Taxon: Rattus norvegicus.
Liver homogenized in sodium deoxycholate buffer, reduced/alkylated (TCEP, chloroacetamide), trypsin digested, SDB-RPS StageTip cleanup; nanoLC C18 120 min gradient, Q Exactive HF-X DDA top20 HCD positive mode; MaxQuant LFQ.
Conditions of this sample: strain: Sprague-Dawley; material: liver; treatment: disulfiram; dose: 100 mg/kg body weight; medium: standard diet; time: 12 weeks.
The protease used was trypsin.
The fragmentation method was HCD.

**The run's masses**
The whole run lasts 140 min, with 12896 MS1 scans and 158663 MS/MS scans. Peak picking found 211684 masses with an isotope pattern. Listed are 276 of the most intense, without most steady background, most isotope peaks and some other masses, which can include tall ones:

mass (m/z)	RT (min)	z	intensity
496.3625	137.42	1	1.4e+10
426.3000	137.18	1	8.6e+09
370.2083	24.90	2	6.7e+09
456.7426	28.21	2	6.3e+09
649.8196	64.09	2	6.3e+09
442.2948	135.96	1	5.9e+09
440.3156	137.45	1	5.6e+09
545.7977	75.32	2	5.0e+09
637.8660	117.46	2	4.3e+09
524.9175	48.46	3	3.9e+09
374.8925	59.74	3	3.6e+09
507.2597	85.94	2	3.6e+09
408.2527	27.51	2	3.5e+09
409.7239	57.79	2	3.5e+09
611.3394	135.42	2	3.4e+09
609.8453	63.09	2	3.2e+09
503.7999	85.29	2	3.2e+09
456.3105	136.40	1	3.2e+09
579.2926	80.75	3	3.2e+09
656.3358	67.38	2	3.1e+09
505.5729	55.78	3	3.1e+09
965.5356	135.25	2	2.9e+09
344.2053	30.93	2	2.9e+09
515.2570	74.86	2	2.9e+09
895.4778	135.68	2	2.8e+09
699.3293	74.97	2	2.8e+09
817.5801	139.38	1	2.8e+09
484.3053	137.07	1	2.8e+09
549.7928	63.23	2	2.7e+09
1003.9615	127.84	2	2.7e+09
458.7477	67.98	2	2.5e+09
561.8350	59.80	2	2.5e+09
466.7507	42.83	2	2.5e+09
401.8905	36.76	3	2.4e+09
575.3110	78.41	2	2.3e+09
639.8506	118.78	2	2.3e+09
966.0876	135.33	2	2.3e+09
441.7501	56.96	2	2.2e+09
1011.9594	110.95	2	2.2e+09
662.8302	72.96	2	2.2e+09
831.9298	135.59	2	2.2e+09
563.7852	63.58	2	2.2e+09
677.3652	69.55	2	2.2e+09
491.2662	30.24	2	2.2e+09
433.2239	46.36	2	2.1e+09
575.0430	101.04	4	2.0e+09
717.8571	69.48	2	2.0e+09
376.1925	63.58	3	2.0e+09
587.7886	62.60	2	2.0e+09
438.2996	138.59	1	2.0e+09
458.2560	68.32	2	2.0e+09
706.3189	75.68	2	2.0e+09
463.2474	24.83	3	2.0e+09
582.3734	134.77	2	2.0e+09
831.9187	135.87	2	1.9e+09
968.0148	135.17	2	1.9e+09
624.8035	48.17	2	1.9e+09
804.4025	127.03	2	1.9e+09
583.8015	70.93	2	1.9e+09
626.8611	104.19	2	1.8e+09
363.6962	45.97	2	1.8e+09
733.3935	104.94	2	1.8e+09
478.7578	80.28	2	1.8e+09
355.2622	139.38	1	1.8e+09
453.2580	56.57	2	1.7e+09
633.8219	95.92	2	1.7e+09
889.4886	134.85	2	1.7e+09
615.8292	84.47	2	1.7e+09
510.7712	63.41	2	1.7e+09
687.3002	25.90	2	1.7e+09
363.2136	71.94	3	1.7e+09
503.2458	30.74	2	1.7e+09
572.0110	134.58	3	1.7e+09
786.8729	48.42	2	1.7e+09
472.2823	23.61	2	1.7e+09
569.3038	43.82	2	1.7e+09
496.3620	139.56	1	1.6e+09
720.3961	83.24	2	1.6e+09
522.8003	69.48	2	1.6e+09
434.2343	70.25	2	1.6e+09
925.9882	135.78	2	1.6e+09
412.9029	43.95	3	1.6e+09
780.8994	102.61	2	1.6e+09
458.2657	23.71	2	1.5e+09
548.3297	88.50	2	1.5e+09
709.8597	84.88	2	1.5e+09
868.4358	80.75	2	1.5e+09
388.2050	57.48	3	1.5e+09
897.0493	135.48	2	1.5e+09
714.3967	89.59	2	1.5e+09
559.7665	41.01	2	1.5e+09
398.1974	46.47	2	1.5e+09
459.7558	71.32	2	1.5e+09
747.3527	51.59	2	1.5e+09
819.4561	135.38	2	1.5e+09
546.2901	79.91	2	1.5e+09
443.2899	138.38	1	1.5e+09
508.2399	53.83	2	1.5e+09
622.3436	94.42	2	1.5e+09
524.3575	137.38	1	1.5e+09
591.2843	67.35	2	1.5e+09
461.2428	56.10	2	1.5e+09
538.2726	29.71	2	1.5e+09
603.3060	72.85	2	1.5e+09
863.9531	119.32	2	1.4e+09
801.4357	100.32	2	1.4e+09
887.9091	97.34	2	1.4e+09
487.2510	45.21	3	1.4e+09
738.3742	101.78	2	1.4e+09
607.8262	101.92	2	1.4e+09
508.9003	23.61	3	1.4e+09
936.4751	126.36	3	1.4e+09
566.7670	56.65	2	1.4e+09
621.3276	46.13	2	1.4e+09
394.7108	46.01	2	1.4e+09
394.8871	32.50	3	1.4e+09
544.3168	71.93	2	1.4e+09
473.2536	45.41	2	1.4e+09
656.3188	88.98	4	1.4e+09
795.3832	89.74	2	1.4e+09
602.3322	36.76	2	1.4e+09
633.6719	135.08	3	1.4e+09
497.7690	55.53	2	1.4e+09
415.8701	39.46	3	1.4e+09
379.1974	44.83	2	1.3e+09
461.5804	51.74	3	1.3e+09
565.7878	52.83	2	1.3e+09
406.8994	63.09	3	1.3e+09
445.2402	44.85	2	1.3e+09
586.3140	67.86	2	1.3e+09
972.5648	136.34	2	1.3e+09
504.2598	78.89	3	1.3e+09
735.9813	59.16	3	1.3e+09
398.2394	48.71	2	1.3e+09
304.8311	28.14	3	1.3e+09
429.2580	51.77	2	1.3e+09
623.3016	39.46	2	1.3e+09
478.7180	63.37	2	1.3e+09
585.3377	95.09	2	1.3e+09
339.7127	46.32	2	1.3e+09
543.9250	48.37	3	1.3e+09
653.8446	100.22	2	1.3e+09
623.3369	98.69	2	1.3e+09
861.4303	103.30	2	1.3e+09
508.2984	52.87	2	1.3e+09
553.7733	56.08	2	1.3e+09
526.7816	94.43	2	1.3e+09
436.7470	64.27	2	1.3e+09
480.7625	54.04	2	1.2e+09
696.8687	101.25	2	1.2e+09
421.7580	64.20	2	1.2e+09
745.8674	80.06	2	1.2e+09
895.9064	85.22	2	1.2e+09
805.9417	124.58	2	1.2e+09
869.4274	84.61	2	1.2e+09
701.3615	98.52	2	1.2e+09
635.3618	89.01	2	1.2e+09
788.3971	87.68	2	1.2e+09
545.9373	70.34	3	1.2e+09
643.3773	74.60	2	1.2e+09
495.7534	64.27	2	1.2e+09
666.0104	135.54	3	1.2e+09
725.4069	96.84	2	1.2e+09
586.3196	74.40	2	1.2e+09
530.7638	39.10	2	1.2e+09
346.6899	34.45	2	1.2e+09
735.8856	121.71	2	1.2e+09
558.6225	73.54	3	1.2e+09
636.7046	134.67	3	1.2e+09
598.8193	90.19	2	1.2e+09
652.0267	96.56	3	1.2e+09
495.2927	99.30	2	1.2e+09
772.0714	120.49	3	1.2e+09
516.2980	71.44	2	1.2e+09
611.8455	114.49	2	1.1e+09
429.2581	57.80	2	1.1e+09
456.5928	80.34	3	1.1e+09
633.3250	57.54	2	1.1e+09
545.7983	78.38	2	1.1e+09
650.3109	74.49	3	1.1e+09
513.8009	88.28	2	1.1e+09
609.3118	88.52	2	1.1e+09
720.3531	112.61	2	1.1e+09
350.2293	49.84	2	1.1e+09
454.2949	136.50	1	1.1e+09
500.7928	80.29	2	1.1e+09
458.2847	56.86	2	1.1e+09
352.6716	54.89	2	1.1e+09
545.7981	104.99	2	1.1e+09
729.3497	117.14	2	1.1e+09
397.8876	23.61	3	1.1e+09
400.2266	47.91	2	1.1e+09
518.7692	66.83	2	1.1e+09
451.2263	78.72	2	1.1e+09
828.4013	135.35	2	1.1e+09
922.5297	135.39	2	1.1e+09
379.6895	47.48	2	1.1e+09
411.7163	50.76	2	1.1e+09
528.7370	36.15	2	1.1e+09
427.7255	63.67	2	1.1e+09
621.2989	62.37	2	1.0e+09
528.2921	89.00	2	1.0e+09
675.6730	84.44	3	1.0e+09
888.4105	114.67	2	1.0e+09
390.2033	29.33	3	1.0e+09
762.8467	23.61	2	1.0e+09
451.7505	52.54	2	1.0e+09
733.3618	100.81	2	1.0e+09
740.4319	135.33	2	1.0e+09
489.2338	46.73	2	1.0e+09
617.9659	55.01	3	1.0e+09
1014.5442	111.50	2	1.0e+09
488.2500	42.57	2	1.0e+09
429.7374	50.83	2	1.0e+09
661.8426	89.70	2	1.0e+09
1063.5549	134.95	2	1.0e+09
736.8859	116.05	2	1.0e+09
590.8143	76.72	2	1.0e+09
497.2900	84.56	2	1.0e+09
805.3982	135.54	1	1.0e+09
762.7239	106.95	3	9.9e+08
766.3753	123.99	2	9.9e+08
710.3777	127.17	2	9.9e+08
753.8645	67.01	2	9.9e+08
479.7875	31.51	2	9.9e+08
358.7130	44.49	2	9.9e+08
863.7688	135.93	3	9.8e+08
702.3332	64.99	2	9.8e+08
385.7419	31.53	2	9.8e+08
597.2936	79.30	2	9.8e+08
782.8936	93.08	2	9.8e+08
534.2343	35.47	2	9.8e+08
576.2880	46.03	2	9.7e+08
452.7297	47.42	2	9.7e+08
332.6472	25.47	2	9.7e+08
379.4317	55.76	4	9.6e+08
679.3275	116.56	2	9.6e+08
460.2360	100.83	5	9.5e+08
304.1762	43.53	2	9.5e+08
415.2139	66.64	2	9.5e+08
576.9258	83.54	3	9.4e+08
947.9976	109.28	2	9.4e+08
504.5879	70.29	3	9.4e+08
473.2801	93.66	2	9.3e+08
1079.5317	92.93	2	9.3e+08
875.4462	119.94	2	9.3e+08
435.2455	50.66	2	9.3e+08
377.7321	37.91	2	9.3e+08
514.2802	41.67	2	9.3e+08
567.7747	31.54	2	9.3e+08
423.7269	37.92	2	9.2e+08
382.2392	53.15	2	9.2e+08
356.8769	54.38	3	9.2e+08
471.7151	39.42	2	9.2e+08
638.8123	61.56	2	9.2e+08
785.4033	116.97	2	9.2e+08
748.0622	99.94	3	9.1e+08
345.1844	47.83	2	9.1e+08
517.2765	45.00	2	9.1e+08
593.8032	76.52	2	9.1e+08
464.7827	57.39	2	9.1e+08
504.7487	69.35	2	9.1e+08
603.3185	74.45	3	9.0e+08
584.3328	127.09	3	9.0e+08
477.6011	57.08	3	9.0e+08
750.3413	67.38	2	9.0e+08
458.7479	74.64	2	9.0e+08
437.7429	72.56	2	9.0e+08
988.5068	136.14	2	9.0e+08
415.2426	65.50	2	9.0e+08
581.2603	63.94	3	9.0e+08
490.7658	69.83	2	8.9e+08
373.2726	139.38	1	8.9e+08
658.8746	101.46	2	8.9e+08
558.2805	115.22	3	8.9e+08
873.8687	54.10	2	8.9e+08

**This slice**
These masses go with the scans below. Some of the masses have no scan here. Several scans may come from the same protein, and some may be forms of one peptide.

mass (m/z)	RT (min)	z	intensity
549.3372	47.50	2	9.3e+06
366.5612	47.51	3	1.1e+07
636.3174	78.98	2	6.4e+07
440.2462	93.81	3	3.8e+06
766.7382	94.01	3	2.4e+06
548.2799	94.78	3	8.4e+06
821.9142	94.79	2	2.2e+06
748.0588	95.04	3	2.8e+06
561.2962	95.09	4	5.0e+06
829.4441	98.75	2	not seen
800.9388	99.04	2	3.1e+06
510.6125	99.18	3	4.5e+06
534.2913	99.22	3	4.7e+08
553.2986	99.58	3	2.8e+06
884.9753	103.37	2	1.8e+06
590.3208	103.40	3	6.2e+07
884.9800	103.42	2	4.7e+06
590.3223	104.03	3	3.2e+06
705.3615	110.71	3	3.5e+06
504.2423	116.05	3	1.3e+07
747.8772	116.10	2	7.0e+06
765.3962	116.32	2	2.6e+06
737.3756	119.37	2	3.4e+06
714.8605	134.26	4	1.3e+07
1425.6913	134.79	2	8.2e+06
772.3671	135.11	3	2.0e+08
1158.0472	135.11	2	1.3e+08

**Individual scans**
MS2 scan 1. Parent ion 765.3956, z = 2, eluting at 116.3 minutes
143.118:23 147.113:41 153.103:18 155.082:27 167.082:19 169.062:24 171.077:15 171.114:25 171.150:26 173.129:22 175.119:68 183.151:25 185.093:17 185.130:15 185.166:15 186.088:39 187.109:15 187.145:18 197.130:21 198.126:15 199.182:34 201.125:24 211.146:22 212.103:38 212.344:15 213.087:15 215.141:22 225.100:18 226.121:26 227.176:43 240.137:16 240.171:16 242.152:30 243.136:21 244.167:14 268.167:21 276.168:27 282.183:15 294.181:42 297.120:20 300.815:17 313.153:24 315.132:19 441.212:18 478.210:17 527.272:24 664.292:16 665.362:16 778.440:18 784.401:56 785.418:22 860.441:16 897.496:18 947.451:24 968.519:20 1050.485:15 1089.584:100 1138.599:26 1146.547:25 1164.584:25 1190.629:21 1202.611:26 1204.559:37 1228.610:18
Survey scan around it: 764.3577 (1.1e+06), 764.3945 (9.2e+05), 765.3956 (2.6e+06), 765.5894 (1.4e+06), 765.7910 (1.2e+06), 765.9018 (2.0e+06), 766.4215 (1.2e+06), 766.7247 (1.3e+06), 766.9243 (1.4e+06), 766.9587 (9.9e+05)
Peak annotations:
- 147.11: y1 +K
- 294.18: y2 +F
- 665.36: y5 +EIE
- 778.44: y6 +L
- 1089.58: y9 +PDV
- 1190.63: y10 +T
- 226.12: b2 +[Carbamidomethyl]-AP
- 441.21: b4 +NT
- 198.13: a2
Best match: [Carbamidomethyl]-APNTPDVLEIEFK
Posterior probability: 75%

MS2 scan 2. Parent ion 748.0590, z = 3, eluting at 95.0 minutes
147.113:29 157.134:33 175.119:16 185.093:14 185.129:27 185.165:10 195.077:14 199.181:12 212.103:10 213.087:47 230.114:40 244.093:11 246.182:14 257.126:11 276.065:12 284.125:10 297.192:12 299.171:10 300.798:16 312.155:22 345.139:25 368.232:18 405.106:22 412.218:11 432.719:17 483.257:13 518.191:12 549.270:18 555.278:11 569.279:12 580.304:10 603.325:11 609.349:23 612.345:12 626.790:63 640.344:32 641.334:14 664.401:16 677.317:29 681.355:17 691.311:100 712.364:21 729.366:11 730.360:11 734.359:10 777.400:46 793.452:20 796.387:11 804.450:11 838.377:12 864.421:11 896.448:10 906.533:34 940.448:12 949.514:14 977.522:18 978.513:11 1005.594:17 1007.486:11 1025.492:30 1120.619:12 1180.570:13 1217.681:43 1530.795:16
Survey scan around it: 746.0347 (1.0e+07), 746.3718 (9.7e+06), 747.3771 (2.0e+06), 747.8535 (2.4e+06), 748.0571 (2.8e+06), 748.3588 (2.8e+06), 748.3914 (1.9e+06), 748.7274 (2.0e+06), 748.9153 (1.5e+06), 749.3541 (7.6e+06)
Peak annotations:
- 147.11: y1 +K
- 664.40: y5
- 793.45: y6 +E
- 906.53: y7 +L
- 1005.59: y8 +V
- 1120.62: y9 +D
- 1217.68: y10 +P
- 609.35: y10^2
- 1530.80: y13 +PN[Deamidated]T
- 949.51: y17^2
- 230.11: b2 +TQ
- 345.14: b3 +D
- 641.33: b6 +PAK
- 712.36: b7 +A
- 1025.49: b10 +PN[Deamidated]T
- 212.10: b2-H2O
- 213.09: b2-NH3
- 312.16: b6-H2O^2
- 1007.49: b10-H2O
- 284.13: internal-DPA
- 297.19: internal-PAK
- 368.23: internal-PAKA
- 412.22: internal-DPAK
Best match: TQDPAKAPN[Deamidated]TPDVLEIEFKK
Posterior probability: 90%

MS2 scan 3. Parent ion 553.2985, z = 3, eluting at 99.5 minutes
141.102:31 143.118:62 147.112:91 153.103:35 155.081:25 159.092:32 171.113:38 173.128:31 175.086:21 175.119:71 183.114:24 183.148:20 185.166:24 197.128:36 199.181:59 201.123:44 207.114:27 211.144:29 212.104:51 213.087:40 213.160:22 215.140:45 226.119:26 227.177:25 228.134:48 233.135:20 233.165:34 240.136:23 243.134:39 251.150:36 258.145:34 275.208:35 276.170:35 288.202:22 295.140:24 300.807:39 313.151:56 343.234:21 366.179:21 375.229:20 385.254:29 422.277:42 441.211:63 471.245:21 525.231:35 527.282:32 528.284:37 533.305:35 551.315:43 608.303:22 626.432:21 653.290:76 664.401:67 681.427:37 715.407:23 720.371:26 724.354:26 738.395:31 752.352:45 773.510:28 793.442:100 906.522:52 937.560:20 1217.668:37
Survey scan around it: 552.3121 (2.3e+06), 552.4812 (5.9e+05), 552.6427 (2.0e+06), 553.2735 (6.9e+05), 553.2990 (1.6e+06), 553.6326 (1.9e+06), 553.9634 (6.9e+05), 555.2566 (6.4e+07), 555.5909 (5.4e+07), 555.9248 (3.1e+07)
Relative to scan 2, the neutral mass is about 584.28 Da lighter. The peaks in common include that scan's y1, y5, y6, y7 and y10. Shifted by that mass: scan 2's b10 to 441.21 (b4 here).
Peak annotations:
- 147.11: y1 +K
- 275.21: y2 +K
- 422.28: y3 +F
- 551.32: y4 +E
- 664.40: y5 +I
- 793.44: y6 +E
- 906.52: y7 +L
- 1217.67: y10 +PDV
- 226.12: b2 +[Carbamidomethyl]-AP
- 441.21: b4 +NT
- 653.29: b6 +PD
- 752.35: b7 +V
- 533.31: y4-H2O
- 295.14: internal-PNT-H2O
- 313.15: internal-PNT
- 525.23: internal-PNTPD
Best match: [Carbamidomethyl]-APNTPDVLEIEFKK
Posterior probability: 75%

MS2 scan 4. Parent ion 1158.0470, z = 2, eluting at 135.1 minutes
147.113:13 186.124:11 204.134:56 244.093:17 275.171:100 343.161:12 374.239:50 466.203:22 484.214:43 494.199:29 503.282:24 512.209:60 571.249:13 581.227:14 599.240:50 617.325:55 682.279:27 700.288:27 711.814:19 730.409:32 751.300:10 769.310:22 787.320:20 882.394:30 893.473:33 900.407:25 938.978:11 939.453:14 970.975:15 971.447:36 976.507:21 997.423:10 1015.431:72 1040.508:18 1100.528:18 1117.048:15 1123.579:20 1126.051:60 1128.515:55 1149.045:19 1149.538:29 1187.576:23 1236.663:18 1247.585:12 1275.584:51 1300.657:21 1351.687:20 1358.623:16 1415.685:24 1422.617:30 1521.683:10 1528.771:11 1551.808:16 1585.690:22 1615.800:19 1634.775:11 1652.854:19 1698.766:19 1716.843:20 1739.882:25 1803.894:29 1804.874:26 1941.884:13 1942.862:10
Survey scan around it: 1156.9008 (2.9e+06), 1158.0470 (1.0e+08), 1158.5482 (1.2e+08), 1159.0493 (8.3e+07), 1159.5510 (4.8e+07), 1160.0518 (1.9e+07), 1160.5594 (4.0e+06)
Peak annotations:
- 147.11: y1 +K
- 204.13: y2 +G
- 275.17: y3 +A
- 374.24: y4 +V
- 503.28: y5 +E
- 617.33: y6 +N
- 730.41: y7 +L
- 893.47: y8 +Y
- 1040.51: y9 +M[Oxidation]
- 1187.58: y10 +F
- 1300.66: y11 +L
- 1415.69: y12 +D
- 1528.77: y13 +L
- 1615.80: y14 +S
- 1716.84: y15 +T
- 1803.89: y16 +S
- 970.98: y17^2 +H
- 1100.53: y20^2 +GTT
- 512.21: b5
- 599.24: b6 +S
- 700.29: b7 +T
- 787.32: b8 +S
- 900.41: b9 +L
- 1015.43: b10 +D
- 1128.52: b11 +L
- 1275.58: b12 +F
- 1422.62: b13 +M[Oxidation]
- 711.81: b13^2
- 1585.69: b14 +Y
- 1698.77: b15 +L
- 186.12: y2-H2O
- 976.51: y9-CH4SO
- 1123.58: y10-CH4SO
- 1236.66: y11-CH4SO
- 1351.69: y12-CH4SO
- 1551.81: y14-CH4SO
- 1652.85: y15-CH4SO
- 1739.88: y16-CH4SO
- 938.98: y17-CH4SO^2
- 494.20: b5-H2O
- 581.23: b6-H2O
- 682.28: b7-H2O
- 769.31: b8-H2O
- 882.39: b9-H2O
- 997.42: b10-H2O
- 1358.62: b13-CH4SO
- 1521.68: b14-CH4SO
- 1634.78: b15-CH4SO
- 484.21: a5
- 571.25: a6
- 1247.59: a12
- 1126.05: prec-CH4SO^2
- 1149.05: prec-H2O^2
- 1149.54: prec-NH3^2
- 244.09: internal-NE
- 343.16: internal-NEV
Best match: DGTTHSTSLDLFM[Oxidation]YLNEVAGK
Posterior probability: 99%

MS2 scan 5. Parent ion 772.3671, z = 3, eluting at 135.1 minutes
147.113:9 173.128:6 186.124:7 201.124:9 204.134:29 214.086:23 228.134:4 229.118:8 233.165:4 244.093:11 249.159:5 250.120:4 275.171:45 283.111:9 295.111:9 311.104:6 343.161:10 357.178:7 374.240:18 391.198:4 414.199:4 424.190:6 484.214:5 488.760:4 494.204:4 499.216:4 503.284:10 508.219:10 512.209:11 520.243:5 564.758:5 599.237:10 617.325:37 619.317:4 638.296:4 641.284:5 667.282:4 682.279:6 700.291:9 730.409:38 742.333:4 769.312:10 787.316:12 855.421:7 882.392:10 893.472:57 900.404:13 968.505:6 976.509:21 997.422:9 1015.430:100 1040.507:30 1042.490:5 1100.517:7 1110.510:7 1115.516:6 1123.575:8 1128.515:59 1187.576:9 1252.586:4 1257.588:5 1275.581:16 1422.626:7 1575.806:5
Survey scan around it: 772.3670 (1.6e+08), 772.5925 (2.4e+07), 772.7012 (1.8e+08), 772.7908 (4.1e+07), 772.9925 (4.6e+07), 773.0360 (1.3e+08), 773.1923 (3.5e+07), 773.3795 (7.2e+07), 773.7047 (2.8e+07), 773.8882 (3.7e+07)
The same neutral mass as scan 4, in a different charge state and at about the same time. Shared peaks include scan 4's y3, y4, y5, y6, y7, y8, y9 and y10.
Peak annotations:
- 147.11: y1 +K
- 204.13: y2 +G
- 275.17: y3 +A
- 374.24: y4 +V
- 503.28: y5 +E
- 617.33: y6 +N
- 730.41: y7 +L
- 893.47: y8 +Y
- 1040.51: y9 +M[Oxidation]
- 1187.58: y10 +F
- 512.21: b5
- 599.24: b6 +S
- 700.29: b7 +T
- 787.32: b8 +S
- 900.40: b9 +L
- 1015.43: b10 +D
- 508.22: b10^2
- 1128.52: b11 +L
- 564.76: b11^2
- 1275.58: b12 +F
- 638.30: b12^2
- 1422.63: b13 +M[Oxidation]
- 186.12: y2-H2O
- 976.51: y9-CH4SO
- 1123.58: y10-CH4SO
- 494.20: b5-H2O
- 682.28: b7-H2O
- 769.31: b8-H2O
- 882.39: b9-H2O
- 997.42: b10-H2O
- 499.22: b10-H2O^2
- 1110.51: b11-H2O
- 484.21: a5
- 1100.52: a11
- 173.13: internal-SL-CO
- 201.12: internal-SL
- 228.13: internal-LN
- 229.12: internal-LD
- 244.09: internal-NE
- 283.11: internal-M[Oxidation]Y-CO
- 295.11: internal-FM[Oxidation]
- 311.10: internal-M[Oxidation]Y
- 343.16: internal-NEV
- 357.18: internal-LNE
- 391.20: internal-YLN
- 414.20: internal-NEVA
- 424.19: internal-M[Oxidation]YL
- 520.24: internal-YLNE
Best match: DGTTHSTSLDLFM[Oxidation]YLNEVAGK
Posterior probability: 99%

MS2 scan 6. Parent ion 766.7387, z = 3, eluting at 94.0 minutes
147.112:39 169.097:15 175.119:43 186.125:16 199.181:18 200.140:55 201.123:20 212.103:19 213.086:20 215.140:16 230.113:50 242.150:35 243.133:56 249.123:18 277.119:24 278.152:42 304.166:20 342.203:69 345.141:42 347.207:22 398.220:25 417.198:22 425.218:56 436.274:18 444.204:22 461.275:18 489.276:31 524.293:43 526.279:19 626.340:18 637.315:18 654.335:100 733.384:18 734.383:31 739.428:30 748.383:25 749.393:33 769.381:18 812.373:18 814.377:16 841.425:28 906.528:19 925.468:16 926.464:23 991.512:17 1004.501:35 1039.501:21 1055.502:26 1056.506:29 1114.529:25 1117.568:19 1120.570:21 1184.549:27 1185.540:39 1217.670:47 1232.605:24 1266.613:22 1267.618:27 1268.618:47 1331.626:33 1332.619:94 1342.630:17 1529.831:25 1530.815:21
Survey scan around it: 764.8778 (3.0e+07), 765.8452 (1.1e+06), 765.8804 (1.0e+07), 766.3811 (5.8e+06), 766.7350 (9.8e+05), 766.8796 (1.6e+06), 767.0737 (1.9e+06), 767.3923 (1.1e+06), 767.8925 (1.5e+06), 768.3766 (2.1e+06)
Peak annotations:
- 147.11: y1 +K
- 906.53: y7
- 1217.67: y10 +PDV
- 1529.83: y13 +PNT
- 230.11: b2 +TQ
- 345.14: b3 +D
- 769.38: b7
- 212.10: b2-H2O
- 213.09: b2-NH3
Best match: TQDPAK[Carbamidomethyl]APNTPDVLEIEFKK
Posterior probability: 35%

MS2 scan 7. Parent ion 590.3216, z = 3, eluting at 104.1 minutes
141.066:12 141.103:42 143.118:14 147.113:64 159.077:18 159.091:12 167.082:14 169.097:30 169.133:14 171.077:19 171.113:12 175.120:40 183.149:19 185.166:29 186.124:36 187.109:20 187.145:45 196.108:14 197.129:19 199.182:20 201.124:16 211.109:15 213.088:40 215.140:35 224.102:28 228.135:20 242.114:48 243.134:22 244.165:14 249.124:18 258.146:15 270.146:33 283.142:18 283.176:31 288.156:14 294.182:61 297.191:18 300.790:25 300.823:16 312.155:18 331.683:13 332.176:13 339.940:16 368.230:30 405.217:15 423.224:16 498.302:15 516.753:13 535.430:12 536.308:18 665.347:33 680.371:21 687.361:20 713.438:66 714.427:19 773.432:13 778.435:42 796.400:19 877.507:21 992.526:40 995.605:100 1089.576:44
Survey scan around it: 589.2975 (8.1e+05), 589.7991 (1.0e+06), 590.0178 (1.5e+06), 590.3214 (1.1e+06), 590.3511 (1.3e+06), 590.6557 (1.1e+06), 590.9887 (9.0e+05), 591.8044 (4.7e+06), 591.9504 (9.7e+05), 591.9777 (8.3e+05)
Peak annotations:
- 147.11: y1 +K
- 294.18: y2 +F
- 423.22: y3 +E
- 536.31: y4 +I
- 665.35: y5 +E
- 778.44: y6 +L
- 877.51: y7 +V
- 992.53: y8 +D
- 1089.58: y9 +P
- 169.10: b2 +PA
- 297.19: b3 +K
- 368.23: b4 +A
- 680.37: b7 +PNT
- 405.22: y3-H2O
- 331.68: b7-H2O^2
- 332.18: b7-NH3^2
- 141.10: a2
- 283.14: internal-APN
- 312.16: internal-PDV
Best match: PAKAPNTPDVLEIEFK
Posterior probability: 99%

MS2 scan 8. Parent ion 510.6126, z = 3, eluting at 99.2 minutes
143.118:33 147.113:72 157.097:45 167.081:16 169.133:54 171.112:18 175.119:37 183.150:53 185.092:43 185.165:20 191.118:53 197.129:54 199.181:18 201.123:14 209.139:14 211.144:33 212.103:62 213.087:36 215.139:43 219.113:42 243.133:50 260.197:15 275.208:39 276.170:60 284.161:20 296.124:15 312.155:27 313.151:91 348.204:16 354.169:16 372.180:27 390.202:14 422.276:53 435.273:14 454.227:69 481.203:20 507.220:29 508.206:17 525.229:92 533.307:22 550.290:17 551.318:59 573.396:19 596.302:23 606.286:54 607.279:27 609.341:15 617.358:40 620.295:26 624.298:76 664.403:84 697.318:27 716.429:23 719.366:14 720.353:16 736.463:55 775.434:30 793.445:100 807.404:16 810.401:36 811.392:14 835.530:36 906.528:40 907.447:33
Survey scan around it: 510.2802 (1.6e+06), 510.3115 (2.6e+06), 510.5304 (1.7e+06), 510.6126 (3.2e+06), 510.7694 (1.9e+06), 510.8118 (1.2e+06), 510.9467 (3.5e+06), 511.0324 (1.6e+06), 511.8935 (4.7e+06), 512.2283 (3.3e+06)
Compared with scan 2, the neutral mass is about 712.34 Da lighter. The peaks in common include that scan's y1, y5, y6, y7 and y10^2. Moved by the same mass: scan 2's b10 to 313.15 (b3 here).
Peak annotations:
- 147.11: y1 +K
- 275.21: y2 +K
- 422.28: y3 +F
- 551.32: y4 +E
- 664.40: y5 +I
- 793.45: y6 +E
- 906.53: y7 +L
- 609.34: y10^2 +PDV
- 212.10: b2 +PN
- 313.15: b3 +T
- 525.23: b5 +PD
- 624.30: b6 +V
- 533.31: y4-H2O
- 775.43: y6-H2O
- 296.12: b3-NH3
- 507.22: b5-H2O
- 508.21: b5-NH3
- 606.29: b6-H2O
- 719.37: b7-H2O
- 720.35: b7-NH3
- 596.30: a6
- 185.09: internal-PD-CO
- 213.09: internal-PD
- 215.14: internal-LE-CO
- 243.13: internal-LE
- 276.17: internal-FK
- 312.16: internal-PDV
- 390.20: internal-IEF
Best match: PNTPDVLEIEFKK
Posterior probability: 99%

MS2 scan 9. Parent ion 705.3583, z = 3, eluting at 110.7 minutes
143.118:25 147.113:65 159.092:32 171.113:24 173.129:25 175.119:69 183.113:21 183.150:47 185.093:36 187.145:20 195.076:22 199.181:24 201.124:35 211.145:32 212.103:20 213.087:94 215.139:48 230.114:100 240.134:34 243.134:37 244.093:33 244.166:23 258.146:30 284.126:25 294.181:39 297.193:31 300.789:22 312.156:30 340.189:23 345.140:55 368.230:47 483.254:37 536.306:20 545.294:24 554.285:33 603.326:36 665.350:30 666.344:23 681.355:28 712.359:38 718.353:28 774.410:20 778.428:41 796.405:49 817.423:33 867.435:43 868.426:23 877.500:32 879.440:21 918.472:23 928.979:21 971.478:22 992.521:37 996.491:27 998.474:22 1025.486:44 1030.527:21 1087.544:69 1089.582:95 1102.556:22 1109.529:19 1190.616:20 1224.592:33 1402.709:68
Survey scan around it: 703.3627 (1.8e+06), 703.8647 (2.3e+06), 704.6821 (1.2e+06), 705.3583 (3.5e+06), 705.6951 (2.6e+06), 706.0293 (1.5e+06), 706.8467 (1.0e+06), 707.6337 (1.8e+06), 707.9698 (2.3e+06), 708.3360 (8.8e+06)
Compared with scan 2, this peptide measures about 128.10 Da lighter. Shared peaks include scan 2's b2, b3, b7, b10 and y1. Moved by the same mass: scan 2's y5 to 536.31 (y4 here), y6 to 665.35 (y5 here), y7 to 778.43 (y6 here), y8 to 877.50 (y7 here), y9 to 992.52 (y8 here).
Peak annotations:
- 147.11: y1 +K
- 294.18: y2 +F
- 536.31: y4 +IE
- 665.35: y5 +E
- 778.43: y6 +L
- 877.50: y7 +V
- 992.52: y8 +D
- 1089.58: y9 +P
- 545.29: y9^2
- 1402.71: y12 +PN[Deamidated]T
- 230.11: b2 +TQ
- 345.14: b3 +D
- 712.36: b7
- 1025.49: b10 +PN[Deamidated]T
- 212.10: b2-H2O
- 213.09: b2-NH3
- 284.13: internal-DPA
- 297.19: internal-PAK
- 312.16: internal-PDV
- 368.23: internal-PAKA
- 554.29: internal-PDVLE
Best match: TQDPAKAPN[Deamidated]TPDVLEIEFK
Posterior probability: 95%

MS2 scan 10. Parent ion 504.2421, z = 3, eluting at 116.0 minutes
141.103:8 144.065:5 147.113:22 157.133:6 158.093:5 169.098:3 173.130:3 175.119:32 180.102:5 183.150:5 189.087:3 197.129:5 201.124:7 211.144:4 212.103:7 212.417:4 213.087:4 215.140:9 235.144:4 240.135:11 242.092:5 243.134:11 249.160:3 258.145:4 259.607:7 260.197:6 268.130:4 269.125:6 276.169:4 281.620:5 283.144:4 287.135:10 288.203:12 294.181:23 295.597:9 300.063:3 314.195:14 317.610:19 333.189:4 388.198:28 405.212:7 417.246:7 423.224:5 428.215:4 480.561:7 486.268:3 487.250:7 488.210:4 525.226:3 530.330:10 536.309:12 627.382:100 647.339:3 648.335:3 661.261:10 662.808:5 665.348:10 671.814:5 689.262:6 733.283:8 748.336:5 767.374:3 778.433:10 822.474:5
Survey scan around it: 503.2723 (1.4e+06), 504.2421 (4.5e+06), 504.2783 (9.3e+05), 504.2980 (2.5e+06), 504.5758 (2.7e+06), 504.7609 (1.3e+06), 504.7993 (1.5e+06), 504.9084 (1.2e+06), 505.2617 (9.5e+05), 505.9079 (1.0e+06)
Against scan 7, this peptide measures about 258.24 Da lighter. Recurring here: that scan's y1, y2, y3, y4, y5 and y6.
Peak annotations:
- 147.11: y1 +K
- 294.18: y2 +F
- 423.22: y3 +E
- 536.31: y4 +I
- 665.35: y5 +E
- 778.43: y6 +L
- 671.81: y11^2
- 480.56: y12^3 +P
- 169.10: b2 +AP
- 283.14: b3 +N
- 733.28: b7
- 276.17: y2-H2O
- 405.21: y3-H2O
- 647.34: y5-H2O
- 662.81: y11-H2O^2
- 141.10: a2
Best match: APNTPDVLEIEFK, carrying a calcium ion in place of two protons (+37.947 Da) at an undetermined site
Posterior probability: 90%

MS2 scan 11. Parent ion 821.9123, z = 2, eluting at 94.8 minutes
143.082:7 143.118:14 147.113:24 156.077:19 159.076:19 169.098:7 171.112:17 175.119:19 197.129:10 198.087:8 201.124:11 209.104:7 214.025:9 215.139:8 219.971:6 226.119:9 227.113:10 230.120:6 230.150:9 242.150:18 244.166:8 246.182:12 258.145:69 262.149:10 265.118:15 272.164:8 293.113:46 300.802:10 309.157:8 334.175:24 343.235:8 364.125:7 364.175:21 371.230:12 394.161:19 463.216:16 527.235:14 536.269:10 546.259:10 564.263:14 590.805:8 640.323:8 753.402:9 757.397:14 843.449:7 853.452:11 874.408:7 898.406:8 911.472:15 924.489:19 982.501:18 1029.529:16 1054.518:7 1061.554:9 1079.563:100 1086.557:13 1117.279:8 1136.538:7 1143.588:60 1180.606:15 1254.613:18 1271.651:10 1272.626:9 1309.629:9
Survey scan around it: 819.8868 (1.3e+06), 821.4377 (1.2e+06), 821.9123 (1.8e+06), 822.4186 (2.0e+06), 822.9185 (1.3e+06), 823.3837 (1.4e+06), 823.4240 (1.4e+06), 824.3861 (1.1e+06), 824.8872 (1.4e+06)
Peak annotations:
- 156.08: y1 +H
- 227.11: y2 +A
- 364.18: y3 +H
- 527.24: y4 +Y
- 640.32: y5 +L
- 753.40: y6 +I
- 911.47: y8 +GT
- 982.50: y9 +A
- 1079.56: y10 +P
- 1180.61: y11 +T
- 590.81: y11^2
- 171.11: b2 +GI
- 334.18: b3 +Y
- 463.22: b4 +E
- 564.26: b5 +T
- 209.10: y2-H2O
- 1061.55: y10-H2O
- 546.26: b5-H2O
- 143.12: a2
- 536.27: a5
- 226.12: internal-PAG
- 394.16: internal-YET
Best match: GIYETPAGTILYHAH
Posterior probability: 99%

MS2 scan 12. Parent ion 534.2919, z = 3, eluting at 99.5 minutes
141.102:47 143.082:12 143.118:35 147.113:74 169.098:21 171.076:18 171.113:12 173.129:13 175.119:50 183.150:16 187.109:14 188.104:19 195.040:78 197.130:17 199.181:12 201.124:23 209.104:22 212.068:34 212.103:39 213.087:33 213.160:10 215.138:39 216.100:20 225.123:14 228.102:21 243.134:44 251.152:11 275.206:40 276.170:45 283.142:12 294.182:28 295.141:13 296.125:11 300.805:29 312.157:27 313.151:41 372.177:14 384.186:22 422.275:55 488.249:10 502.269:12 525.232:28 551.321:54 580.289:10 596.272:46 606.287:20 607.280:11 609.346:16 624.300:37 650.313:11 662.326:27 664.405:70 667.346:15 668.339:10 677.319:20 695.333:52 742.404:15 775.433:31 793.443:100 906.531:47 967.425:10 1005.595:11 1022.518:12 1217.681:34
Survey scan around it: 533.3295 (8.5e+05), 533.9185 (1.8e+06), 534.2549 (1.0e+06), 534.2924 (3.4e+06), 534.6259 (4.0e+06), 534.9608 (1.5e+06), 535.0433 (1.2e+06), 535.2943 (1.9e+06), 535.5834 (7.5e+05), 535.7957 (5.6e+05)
Compared with scan 8, this peptide measures about 71.04 Da heavier. The peaks in common include that scan's y1, y2, y3, y4, y5, y6, y7 and y10^2. Moved by the same mass: scan 8's b2 to 283.14 (b3 here), b3 to 384.19 (b4 here), b5 to 596.27 (b6 here), b6 to 695.33 (b7 here).
Peak annotations:
- 147.11: y1 +K
- 275.21: y2 +K
- 422.28: y3 +F
- 551.32: y4 +E
- 664.41: y5 +I
- 793.44: y6 +E
- 906.53: y7 +L
- 1005.60: y8 +V
- 1217.68: y10 +PD
- 609.35: y10^2
- 169.10: b2 +AP
- 283.14: b3 +N
- 384.19: b4 +T
- 596.27: b6 +PD
- 695.33: b7 +V
- 775.43: y6-H2O
- 677.32: b7-H2O
- 141.10: a2
- 667.35: a7
- 188.10: internal-NT-CO
- 212.10: internal-PN
- 213.09: internal-PD
- 213.16: internal-VL
- 215.14: internal-LE-CO
- 216.10: internal-NT
- 225.12: internal-LE-H2O
- 243.13: internal-LE
- 276.17: internal-FK
- 295.14: internal-PNT-H2O
- 312.16: internal-PDV
- 313.15: internal-PNT
- 372.18: internal-EIE
- 525.23: internal-PNTPD
- 624.30: internal-PNTPDV
Best match: APNTPDVLEIEFKK
Posterior probability: 99%

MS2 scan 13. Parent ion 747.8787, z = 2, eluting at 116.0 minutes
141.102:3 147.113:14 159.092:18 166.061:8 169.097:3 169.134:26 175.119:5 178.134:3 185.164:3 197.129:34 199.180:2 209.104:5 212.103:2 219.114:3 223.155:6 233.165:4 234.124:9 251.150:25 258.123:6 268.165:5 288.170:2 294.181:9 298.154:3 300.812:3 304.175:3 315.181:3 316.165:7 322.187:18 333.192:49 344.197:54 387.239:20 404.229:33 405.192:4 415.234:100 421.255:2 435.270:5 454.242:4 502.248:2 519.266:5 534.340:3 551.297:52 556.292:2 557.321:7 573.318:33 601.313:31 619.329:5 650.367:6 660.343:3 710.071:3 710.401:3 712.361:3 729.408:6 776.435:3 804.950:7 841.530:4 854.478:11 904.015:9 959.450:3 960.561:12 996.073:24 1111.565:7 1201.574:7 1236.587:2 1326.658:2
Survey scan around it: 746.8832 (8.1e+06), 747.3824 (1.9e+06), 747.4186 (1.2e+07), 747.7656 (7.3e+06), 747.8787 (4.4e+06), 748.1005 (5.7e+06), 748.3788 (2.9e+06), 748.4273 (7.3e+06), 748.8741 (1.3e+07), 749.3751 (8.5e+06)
Peak annotations: -
Best match: no reliable match

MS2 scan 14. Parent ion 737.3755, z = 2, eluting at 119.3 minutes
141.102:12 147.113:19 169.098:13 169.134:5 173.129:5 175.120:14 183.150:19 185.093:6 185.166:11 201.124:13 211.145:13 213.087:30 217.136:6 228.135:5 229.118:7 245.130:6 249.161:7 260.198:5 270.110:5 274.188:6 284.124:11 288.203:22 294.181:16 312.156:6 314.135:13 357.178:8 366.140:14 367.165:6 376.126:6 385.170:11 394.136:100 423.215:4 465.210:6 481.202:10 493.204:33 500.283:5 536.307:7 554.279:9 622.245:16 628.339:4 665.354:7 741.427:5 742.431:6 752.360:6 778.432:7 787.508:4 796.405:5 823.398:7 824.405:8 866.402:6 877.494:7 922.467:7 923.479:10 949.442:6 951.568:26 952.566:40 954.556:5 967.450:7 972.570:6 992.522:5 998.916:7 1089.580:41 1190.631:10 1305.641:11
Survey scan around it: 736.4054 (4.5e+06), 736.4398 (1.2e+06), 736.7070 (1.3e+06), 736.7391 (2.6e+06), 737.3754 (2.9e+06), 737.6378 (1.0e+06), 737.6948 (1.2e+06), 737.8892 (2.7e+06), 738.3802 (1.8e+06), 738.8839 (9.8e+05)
Relative to scan 9, the neutral mass is about 640.32 Da lighter. The peaks in common include scan 9's y1, y2, y4, y5, y6, y7, y8 and y9. Moved by the same mass: that scan's b10 to 385.17 (b4 here).
Peak annotations:
- 147.11: y1 +K
- 294.18: y2 +F
- 536.31: y4 +IE
- 665.35: y5 +E
- 778.43: y6 +L
- 877.49: y7 +V
- 992.52: y8 +D
- 1089.58: y9 +P
- 1190.63: y10 +T
- 1305.64: y11 +N[Deamidated]
- 169.10: b2 +AP
- 284.12: b3 +N[Deamidated]
- 385.17: b4 +T
- 367.17: b4-H2O
- 141.10: a2
- 357.18: a4
- 312.16: internal-PDV
- 314.14: internal-PN[Deamidated]T
- 554.28: internal-PDVLE
Best match: APN[Deamidated]TPDVLEIEFK
Posterior probability: 99%

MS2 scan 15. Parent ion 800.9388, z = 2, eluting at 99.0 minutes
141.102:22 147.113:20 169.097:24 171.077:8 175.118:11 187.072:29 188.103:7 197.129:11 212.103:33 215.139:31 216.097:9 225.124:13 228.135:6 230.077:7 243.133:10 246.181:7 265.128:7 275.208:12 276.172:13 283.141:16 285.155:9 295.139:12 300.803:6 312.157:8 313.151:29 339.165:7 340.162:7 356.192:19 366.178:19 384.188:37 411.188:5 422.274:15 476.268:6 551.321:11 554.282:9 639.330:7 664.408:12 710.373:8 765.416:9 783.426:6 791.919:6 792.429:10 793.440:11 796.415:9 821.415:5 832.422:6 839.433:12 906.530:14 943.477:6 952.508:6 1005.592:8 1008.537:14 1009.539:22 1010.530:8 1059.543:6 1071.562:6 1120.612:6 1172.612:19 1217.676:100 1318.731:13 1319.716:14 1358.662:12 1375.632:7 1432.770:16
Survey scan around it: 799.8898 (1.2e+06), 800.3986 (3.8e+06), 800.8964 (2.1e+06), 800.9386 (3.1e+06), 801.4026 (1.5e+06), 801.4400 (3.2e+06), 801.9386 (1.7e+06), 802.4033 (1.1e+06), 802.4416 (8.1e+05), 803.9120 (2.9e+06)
Same neutral mass as scan 12, at another charge and at about the same time. Shared peaks include that scan's y2, y3, y4, y5, y6, y7, y8 and y10.
Peak annotations:
- 147.11: y1 +K
- 275.21: y2 +K
- 422.27: y3 +F
- 551.32: y4 +E
- 664.41: y5 +I
- 793.44: y6 +E
- 906.53: y7 +L
- 1005.59: y8 +V
- 1120.61: y9 +D
- 1217.68: y10 +P
- 1318.73: y11 +T
- 1432.77: y12 +N
- 765.42: y13^2 +P
- 169.10: b2 +AP
- 283.14: b3 +N
- 384.19: b4 +T
- 265.13: b3-H2O
- 366.18: b4-H2O
- 141.10: a2
- 356.19: a4
- 791.92: prec-H2O^2
- 792.43: prec-NH3^2
- 188.10: internal-NT-CO
- 212.10: internal-PN
- 215.14: internal-LE-CO
- 216.10: internal-NT
- 225.12: internal-LE-H2O
- 243.13: internal-LE
- 276.17: internal-FK
- 295.14: internal-PNT-H2O
- 312.16: internal-PDV
- 313.15: internal-PNT
- 554.28: internal-PDVLE
Best match: APNTPDVLEIEFKK
Posterior probability: 90%

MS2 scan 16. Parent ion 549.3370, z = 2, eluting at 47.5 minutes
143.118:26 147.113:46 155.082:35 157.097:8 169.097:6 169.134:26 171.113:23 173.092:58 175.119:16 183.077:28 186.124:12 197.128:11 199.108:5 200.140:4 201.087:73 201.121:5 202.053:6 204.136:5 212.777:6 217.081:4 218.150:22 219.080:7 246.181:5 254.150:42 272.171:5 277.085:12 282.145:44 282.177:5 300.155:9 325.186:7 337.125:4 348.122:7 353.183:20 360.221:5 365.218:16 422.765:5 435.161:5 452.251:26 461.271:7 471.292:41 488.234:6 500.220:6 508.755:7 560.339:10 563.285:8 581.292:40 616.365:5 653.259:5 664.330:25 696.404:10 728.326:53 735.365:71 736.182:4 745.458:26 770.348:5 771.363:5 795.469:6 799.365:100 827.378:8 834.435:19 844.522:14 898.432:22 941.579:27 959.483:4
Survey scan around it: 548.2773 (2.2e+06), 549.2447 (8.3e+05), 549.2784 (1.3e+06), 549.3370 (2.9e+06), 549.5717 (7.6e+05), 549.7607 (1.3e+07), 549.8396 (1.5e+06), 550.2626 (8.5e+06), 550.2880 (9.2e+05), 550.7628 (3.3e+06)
Peak annotations:
- 147.11: y1 +K
- 246.18: y2 +V
- 360.22: y3 +N
- 461.27: y4 +T
- 560.34: y5 +V
- 745.46: y6 +K[Carbamidomethyl]
- 844.52: y7 +V
- 422.77: y7^2
- 941.58: y8 +P
- 471.29: y8^2
- 157.10: b2 +GV
- 254.15: b3 +P
Best match: GVPVK[Carbamidomethyl]VTNVK
Posterior probability: 90%

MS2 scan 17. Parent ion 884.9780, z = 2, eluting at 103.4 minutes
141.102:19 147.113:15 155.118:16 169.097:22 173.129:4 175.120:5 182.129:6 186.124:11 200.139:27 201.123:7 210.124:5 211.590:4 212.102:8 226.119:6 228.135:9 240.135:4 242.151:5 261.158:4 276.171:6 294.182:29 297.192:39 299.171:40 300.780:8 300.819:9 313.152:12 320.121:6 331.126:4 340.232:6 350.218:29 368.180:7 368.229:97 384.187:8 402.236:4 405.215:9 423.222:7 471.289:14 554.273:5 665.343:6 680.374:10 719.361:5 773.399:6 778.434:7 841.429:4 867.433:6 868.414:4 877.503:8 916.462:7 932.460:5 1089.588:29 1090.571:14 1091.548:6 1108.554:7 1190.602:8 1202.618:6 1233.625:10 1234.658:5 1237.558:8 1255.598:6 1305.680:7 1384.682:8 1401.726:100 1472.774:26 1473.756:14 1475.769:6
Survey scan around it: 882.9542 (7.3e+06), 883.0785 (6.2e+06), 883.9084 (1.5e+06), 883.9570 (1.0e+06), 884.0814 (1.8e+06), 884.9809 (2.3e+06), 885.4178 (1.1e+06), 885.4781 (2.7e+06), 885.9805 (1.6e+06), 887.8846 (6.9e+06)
Same neutral mass as scan 7, in a different charge state. Shared peaks include that scan's b4, b7, y1, y2, y3, y6, y7 and y9.
Peak annotations:
- 147.11: y1 +K
- 294.18: y2 +F
- 423.22: y3 +E
- 778.43: y6 +LEI
- 877.50: y7 +V
- 1089.59: y9 +PD
- 1401.73: y12 +PNT
- 1472.77: y13 +A
- 169.10: b2 +PA
- 297.19: b3 +K
- 368.23: b4 +A
- 680.37: b7 +PNT
- 1475.77: b14
- 276.17: y2-H2O
- 405.22: y3-H2O
- 350.22: b4-H2O
- 141.10: a2
- 340.23: a4
- 200.14: internal-AK
- 212.10: internal-PN
- 313.15: internal-PNT
- 384.19: internal-APNT
Best match: PAKAPNTPDVLEIEFK
Posterior probability: 99%

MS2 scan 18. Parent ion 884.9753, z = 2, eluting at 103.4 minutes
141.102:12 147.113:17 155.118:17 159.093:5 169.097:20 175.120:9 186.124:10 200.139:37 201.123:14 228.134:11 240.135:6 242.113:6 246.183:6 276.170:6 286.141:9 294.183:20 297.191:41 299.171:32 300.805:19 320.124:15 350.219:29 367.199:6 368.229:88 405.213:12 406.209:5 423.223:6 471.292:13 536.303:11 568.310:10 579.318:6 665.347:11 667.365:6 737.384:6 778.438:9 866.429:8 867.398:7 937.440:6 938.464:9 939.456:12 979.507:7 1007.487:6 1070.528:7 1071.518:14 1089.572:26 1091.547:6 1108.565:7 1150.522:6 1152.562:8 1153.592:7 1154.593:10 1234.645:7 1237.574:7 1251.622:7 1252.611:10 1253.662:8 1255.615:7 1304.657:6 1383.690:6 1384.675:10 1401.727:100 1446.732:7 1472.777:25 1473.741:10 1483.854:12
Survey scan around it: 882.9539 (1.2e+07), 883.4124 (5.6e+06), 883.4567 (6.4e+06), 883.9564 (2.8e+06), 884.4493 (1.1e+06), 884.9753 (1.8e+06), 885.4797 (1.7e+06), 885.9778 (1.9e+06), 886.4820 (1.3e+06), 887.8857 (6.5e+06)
Same precursor as scan 17 and at about the same time. Shared peaks include that scan's b4, y1, y2, y3, y6, y9, y12 and y13.
Peak annotations:
- 147.11: y1 +K
- 294.18: y2 +F
- 423.22: y3 +E
- 536.30: y4 +I
- 665.35: y5 +E
- 778.44: y6 +L
- 1089.57: y9 +PDV
- 1304.66: y11 +NT
- 1401.73: y12 +P
- 1472.78: y13 +A
- 169.10: b2 +PA
- 297.19: b3 +K
- 368.23: b4 +A
- 579.32: b6 +PN
- 276.17: y2-H2O
- 405.21: y3-H2O
- 1383.69: y12-H2O
- 1384.68: y12-NH3
- 350.22: b4-H2O
- 141.10: a2
- 200.14: internal-AK
- 667.37: internal-PDVLEI
Best match: PAKAPNTPDVLEIEFK
Posterior probability: 99%

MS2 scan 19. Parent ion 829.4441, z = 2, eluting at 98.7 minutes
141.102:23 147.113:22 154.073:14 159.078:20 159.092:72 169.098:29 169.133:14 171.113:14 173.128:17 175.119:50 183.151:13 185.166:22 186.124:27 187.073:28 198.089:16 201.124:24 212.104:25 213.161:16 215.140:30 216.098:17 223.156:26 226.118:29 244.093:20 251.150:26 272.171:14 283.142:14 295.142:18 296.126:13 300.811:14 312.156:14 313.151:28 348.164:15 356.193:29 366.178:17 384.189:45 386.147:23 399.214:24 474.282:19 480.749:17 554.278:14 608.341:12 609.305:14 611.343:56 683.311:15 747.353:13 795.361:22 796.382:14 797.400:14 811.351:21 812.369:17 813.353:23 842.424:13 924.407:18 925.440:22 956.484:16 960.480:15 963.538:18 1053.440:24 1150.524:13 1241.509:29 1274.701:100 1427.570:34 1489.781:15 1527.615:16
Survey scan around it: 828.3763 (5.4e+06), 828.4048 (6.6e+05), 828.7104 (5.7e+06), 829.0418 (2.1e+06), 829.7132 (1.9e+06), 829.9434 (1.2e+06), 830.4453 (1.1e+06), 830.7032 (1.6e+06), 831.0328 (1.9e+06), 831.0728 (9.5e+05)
Peak annotations:
- 147.11: y1 +K
- 608.34: y4 +EFK[Carbamidomethyl]
- 1274.70: y10
- 1489.78: y12 +NT
- 169.10: b2 +AP
- 283.14: b3 +N
- 384.19: b4 +T
- 366.18: b4-H2O
- 141.10: a2
- 356.19: a4
- 295.14: internal-PNT-H2O
- 312.16: internal-PDV
- 313.15: internal-PNT
Best match: APNTPDVLEIEFK[Carbamidomethyl]K
Posterior probability: 35%

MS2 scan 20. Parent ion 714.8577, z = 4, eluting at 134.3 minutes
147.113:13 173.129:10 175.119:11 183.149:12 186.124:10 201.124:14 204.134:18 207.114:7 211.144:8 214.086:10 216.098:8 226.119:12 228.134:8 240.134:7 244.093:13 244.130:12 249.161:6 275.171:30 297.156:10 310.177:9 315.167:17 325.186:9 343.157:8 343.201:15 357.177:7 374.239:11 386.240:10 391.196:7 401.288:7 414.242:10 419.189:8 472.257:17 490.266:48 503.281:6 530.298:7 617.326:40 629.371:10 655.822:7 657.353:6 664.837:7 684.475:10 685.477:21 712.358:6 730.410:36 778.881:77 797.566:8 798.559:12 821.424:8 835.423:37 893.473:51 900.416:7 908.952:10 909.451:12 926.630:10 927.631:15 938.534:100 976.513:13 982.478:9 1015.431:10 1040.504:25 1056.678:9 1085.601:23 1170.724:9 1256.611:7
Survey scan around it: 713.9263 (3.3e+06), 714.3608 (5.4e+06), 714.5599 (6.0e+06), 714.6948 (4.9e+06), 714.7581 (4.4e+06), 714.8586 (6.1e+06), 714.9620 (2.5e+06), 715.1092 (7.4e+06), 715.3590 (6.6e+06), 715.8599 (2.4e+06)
Compared with scan 5, the neutral mass is about 541.32 Da heavier. Recurring here: that scan's y2, y3, y4, y5, y6, y7, y8 and y9. Moved by the same mass, divided by the ion's charge: scan 5's b10^2 to 778.88 (b15^2 here), b11^2 to 835.42 (b16^2 here), b12^2 to 908.95 (b17^2 here).
Peak annotations:
- 147.11: y1 +K
- 204.13: y2 +G
- 275.17: y3 +A
- 374.24: y4 +V
- 503.28: y5 +E
- 617.33: y6 +N
- 730.41: y7 +L
- 893.47: y8 +Y
- 1040.50: y9 +M[Oxidation]
- 201.12: b2 +VT
- 315.17: b3 +N
- 657.35: b6 +VKD
- 778.88: b15^2
- 835.42: b16^2 +L
- 908.95: b17^2 +F
- 982.48: b18^2 +M[Oxidation]
- 186.12: y2-H2O
- 976.51: y9-CH4SO
- 297.16: b3-H2O
- 655.82: b13-H2O^2
- 712.36: b14-H2O^2
- 173.13: a2
- 216.10: internal-TN
- 228.13: internal-LN
- 244.09: internal-NE
- 244.13: internal-KD
- 343.20: internal-VKD
- 357.18: internal-LNE
- 391.20: internal-YLN
- 909.45: b17^2 iso1
Best match: VTNVKDGTTHSTSLDLFM[Oxidation]YLNEVAGK
Posterior probability: 99%

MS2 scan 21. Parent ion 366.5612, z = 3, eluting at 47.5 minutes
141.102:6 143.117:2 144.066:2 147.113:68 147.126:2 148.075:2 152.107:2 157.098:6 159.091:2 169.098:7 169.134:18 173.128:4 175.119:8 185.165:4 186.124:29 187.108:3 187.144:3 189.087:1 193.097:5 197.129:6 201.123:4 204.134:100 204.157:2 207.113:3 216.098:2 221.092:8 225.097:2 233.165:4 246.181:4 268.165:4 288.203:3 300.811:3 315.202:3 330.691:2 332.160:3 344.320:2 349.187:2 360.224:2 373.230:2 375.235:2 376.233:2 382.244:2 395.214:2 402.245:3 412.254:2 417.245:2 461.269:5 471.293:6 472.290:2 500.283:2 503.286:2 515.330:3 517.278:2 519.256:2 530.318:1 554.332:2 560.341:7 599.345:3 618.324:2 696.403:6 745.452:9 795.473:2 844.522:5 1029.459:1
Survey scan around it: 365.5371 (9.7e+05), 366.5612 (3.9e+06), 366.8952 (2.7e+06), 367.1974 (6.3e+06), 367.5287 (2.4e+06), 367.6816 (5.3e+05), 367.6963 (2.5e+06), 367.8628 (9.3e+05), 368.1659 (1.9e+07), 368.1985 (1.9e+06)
Same neutral mass as scan 16, in a different charge state and at about the same time. The peaks in common include scan 16's y1, y2, y3, y4, y5, y6, y7 and y8^2.
Peak annotations:
- 147.11: y1 +K
- 246.18: y2 +V
- 360.22: y3 +N
- 461.27: y4 +T
- 560.34: y5 +V
- 745.45: y6 +K[Carbamidomethyl]
- 373.23: y6^2
- 844.52: y7 +V
- 471.29: y8^2 +P
- 157.10: b2 +GV
- 382.24: internal-PVK[Carbamidomethyl]
- 500.28: internal-K[Carbamidomethyl]VTN
- 696.40: internal-PVK[Carbamidomethyl]VTN
Best match: GVPVK[Carbamidomethyl]VTNVK
Posterior probability: 85%

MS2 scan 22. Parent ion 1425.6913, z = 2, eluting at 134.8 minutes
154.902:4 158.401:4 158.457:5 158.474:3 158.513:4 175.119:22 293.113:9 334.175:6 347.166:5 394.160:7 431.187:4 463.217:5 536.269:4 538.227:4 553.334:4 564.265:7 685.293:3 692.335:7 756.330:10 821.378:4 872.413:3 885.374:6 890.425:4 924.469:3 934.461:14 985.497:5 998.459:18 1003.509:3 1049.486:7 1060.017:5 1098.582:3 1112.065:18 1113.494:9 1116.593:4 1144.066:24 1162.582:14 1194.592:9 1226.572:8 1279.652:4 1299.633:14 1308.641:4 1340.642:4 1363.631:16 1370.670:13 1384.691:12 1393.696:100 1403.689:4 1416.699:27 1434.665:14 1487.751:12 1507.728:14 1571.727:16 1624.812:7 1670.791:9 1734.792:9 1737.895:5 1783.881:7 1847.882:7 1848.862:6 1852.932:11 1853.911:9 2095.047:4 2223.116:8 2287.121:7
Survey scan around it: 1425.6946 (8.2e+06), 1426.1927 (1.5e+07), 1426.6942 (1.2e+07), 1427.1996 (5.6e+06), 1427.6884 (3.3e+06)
Relative to scan 11, the neutral mass is about 1207.56 Da heavier. Shared peaks include that scan's b3, b4 and b5. Shifted by that mass: that scan's y1 to 1363.63 (y11 here), y2 to 1434.67 (y12 here), y3 to 1571.73 (y13 here), y4 to 1734.79 (y14 here), y5 to 1847.88 (y15 here).
Peak annotations:
- 175.12: y1 +R
- 538.23: y4 +TM[Oxidation]D
- 685.29: y5 +F
- 756.33: y6 +A
- 885.37: y7 +E
- 998.46: y8 +I
- 1113.49: y9 +D
- 1226.57: y10 +L
- 1363.63: y11 +H
- 1434.67: y12 +A
- 1571.73: y13 +H
- 1734.79: y14 +Y
- 1847.88: y15 +L
- 1060.02: y18^2 +GTI
- 2287.12: y20 +PA
- 1144.07: y20^2
- 1194.59: y21^2 +T
- 1340.64: y23^2 +YE
- 334.18: b3 +GIY
- 463.22: b4 +E
- 564.27: b5 +T
- 890.43: b9
- 1003.51: b10 +I
- 1116.59: b11 +L
- 1279.65: b12 +Y
- 1487.75: b14 +HA
- 1624.81: b15 +H
- 1737.90: b16 +L
- 1852.93: b17 +D
- 2095.05: b19 +IE
- 692.34: y6-CH4SO
- 821.38: y7-CH4SO
- 934.46: y8-CH4SO
- 1049.49: y9-CH4SO
- 1299.63: y11-CH4SO
- 1370.67: y12-CH4SO
- 1507.73: y13-CH4SO
- 1670.79: y14-CH4SO
- 1783.88: y15-CH4SO
- 2223.12: y20-CH4SO
- 1112.07: y20-CH4SO^2
- 1162.58: y21-CH4SO^2
- 1308.64: y23-CH4SO^2
- 872.41: b9-H2O
- 985.50: b10-H2O
- 1098.58: b11-H2O
- 536.27: a5
- 1393.70: prec-CH4SO^2
- 293.11: internal-YE
- 394.16: internal-YET
- 553.33: internal-PAGTIL
Best match: GIYETPAGTILYHAHLDIEAFTM[Oxidation]DR
Posterior probability: 99%

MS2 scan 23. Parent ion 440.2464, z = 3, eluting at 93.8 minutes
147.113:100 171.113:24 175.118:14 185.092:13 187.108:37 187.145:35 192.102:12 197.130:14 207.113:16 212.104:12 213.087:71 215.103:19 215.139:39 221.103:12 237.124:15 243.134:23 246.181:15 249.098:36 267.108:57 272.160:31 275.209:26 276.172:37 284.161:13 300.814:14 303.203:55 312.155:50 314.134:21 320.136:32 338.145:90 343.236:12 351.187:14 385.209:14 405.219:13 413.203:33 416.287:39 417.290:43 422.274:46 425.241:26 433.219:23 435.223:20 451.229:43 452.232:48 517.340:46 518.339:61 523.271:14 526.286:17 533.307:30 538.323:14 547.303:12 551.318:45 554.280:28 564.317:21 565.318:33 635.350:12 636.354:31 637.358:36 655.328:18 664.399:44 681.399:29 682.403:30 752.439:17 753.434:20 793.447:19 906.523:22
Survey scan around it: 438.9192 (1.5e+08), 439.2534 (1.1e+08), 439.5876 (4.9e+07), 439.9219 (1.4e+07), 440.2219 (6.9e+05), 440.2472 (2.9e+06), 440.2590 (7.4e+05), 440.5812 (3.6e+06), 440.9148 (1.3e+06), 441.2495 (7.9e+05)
Compared with scan 8, the neutral mass is about 211.10 Da lighter. Shared peaks include scan 8's y1, y2, y3, y4, y5, y6 and y7. Shifted by that mass: that scan's b5 to 314.13 (b3 here), b6 to 413.20 (b4 here).
Peak annotations:
- 147.11: y1 +K
- 275.21: y2 +K
- 422.27: y3 +F
- 551.32: y4 +E
- 664.40: y5 +I
- 793.45: y6 +E
- 906.52: y7 +L
- 314.13: b3 +TPD
- 413.20: b4 +V
- 526.29: b5 +L
- 655.33: b6 +E
- 533.31: y4-H2O
- 171.11: a2
- 385.21: a4
- 312.16: internal-PDV
- 425.24: internal-PDVL
- 554.28: internal-PDVLE
Best match: TPDVLEIEFKK
Posterior probability: 99%

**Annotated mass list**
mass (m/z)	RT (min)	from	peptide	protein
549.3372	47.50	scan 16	GVPVK[Carbamidomethyl]VTNVK	Ass1
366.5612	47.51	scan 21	GVPVK[Carbamidomethyl]VTNVK	Ass1
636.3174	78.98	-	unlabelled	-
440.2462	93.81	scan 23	TPDVLEIEFKK	Ass1
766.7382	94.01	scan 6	TQDPAK[Carbamidomethyl]APNTPDVLEIEFKK (only a guess)	Ass1, if the peptide is right
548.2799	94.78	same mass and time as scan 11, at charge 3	GIYETPAGTILYHAH	Ass1
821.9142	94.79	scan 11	GIYETPAGTILYHAH	Ass1
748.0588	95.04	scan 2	TQDPAKAPN[Deamidated]TPDVLEIEFKK	Ass1
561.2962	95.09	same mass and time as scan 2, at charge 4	TQDPAKAPN[Deamidated]TPDVLEIEFKK	Ass1
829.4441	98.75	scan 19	APNTPDVLEIEFK[Carbamidomethyl]K (only a guess)	Ass1, if the peptide is right
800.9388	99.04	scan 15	APNTPDVLEIEFKK	Ass1
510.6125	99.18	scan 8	PNTPDVLEIEFKK	Ass1
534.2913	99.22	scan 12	APNTPDVLEIEFKK	Ass1
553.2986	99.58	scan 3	[Carbamidomethyl]-APNTPDVLEIEFKK (uncertain)	Ass1, if the peptide is right
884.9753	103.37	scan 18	PAKAPNTPDVLEIEFK	Ass1
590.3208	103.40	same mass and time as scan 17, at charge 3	PAKAPNTPDVLEIEFK	Ass1
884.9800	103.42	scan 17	PAKAPNTPDVLEIEFK	Ass1
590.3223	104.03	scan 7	PAKAPNTPDVLEIEFK	Ass1
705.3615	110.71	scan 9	TQDPAKAPN[Deamidated]TPDVLEIEFK	Ass1
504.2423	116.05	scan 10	APNTPDVLEIEFK, carrying a calcium ion in place of two protons (+37.947 Da) at an undetermined site	Ass1
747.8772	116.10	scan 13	unlabelled	-
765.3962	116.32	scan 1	[Carbamidomethyl]-APNTPDVLEIEFK (uncertain)	Ass1, if the peptide is right
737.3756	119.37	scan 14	APN[Deamidated]TPDVLEIEFK	Ass1
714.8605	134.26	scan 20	VTNVKDGTTHSTSLDLFM[Oxidation]YLNEVAGK	Ass1
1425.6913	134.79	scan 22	GIYETPAGTILYHAHLDIEAFTM[Oxidation]DR	Ass1
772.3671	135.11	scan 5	DGTTHSTSLDLFM[Oxidation]YLNEVAGK	Ass1
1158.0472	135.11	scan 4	DGTTHSTSLDLFM[Oxidation]YLNEVAGK	Ass1

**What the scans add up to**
- Scans 2, 4, 5, 7, 8, 9, 10, 11, 12, 14, 15, 16, 17, 18, 20, 21, 22 and 23: 12 peptides of Argininosuccinate synthase (Ass1, P09034). These scans cover residues 210-260 and 280-304 of its 412 residues. Scans 1, 3, 6 and 19 may belong here too.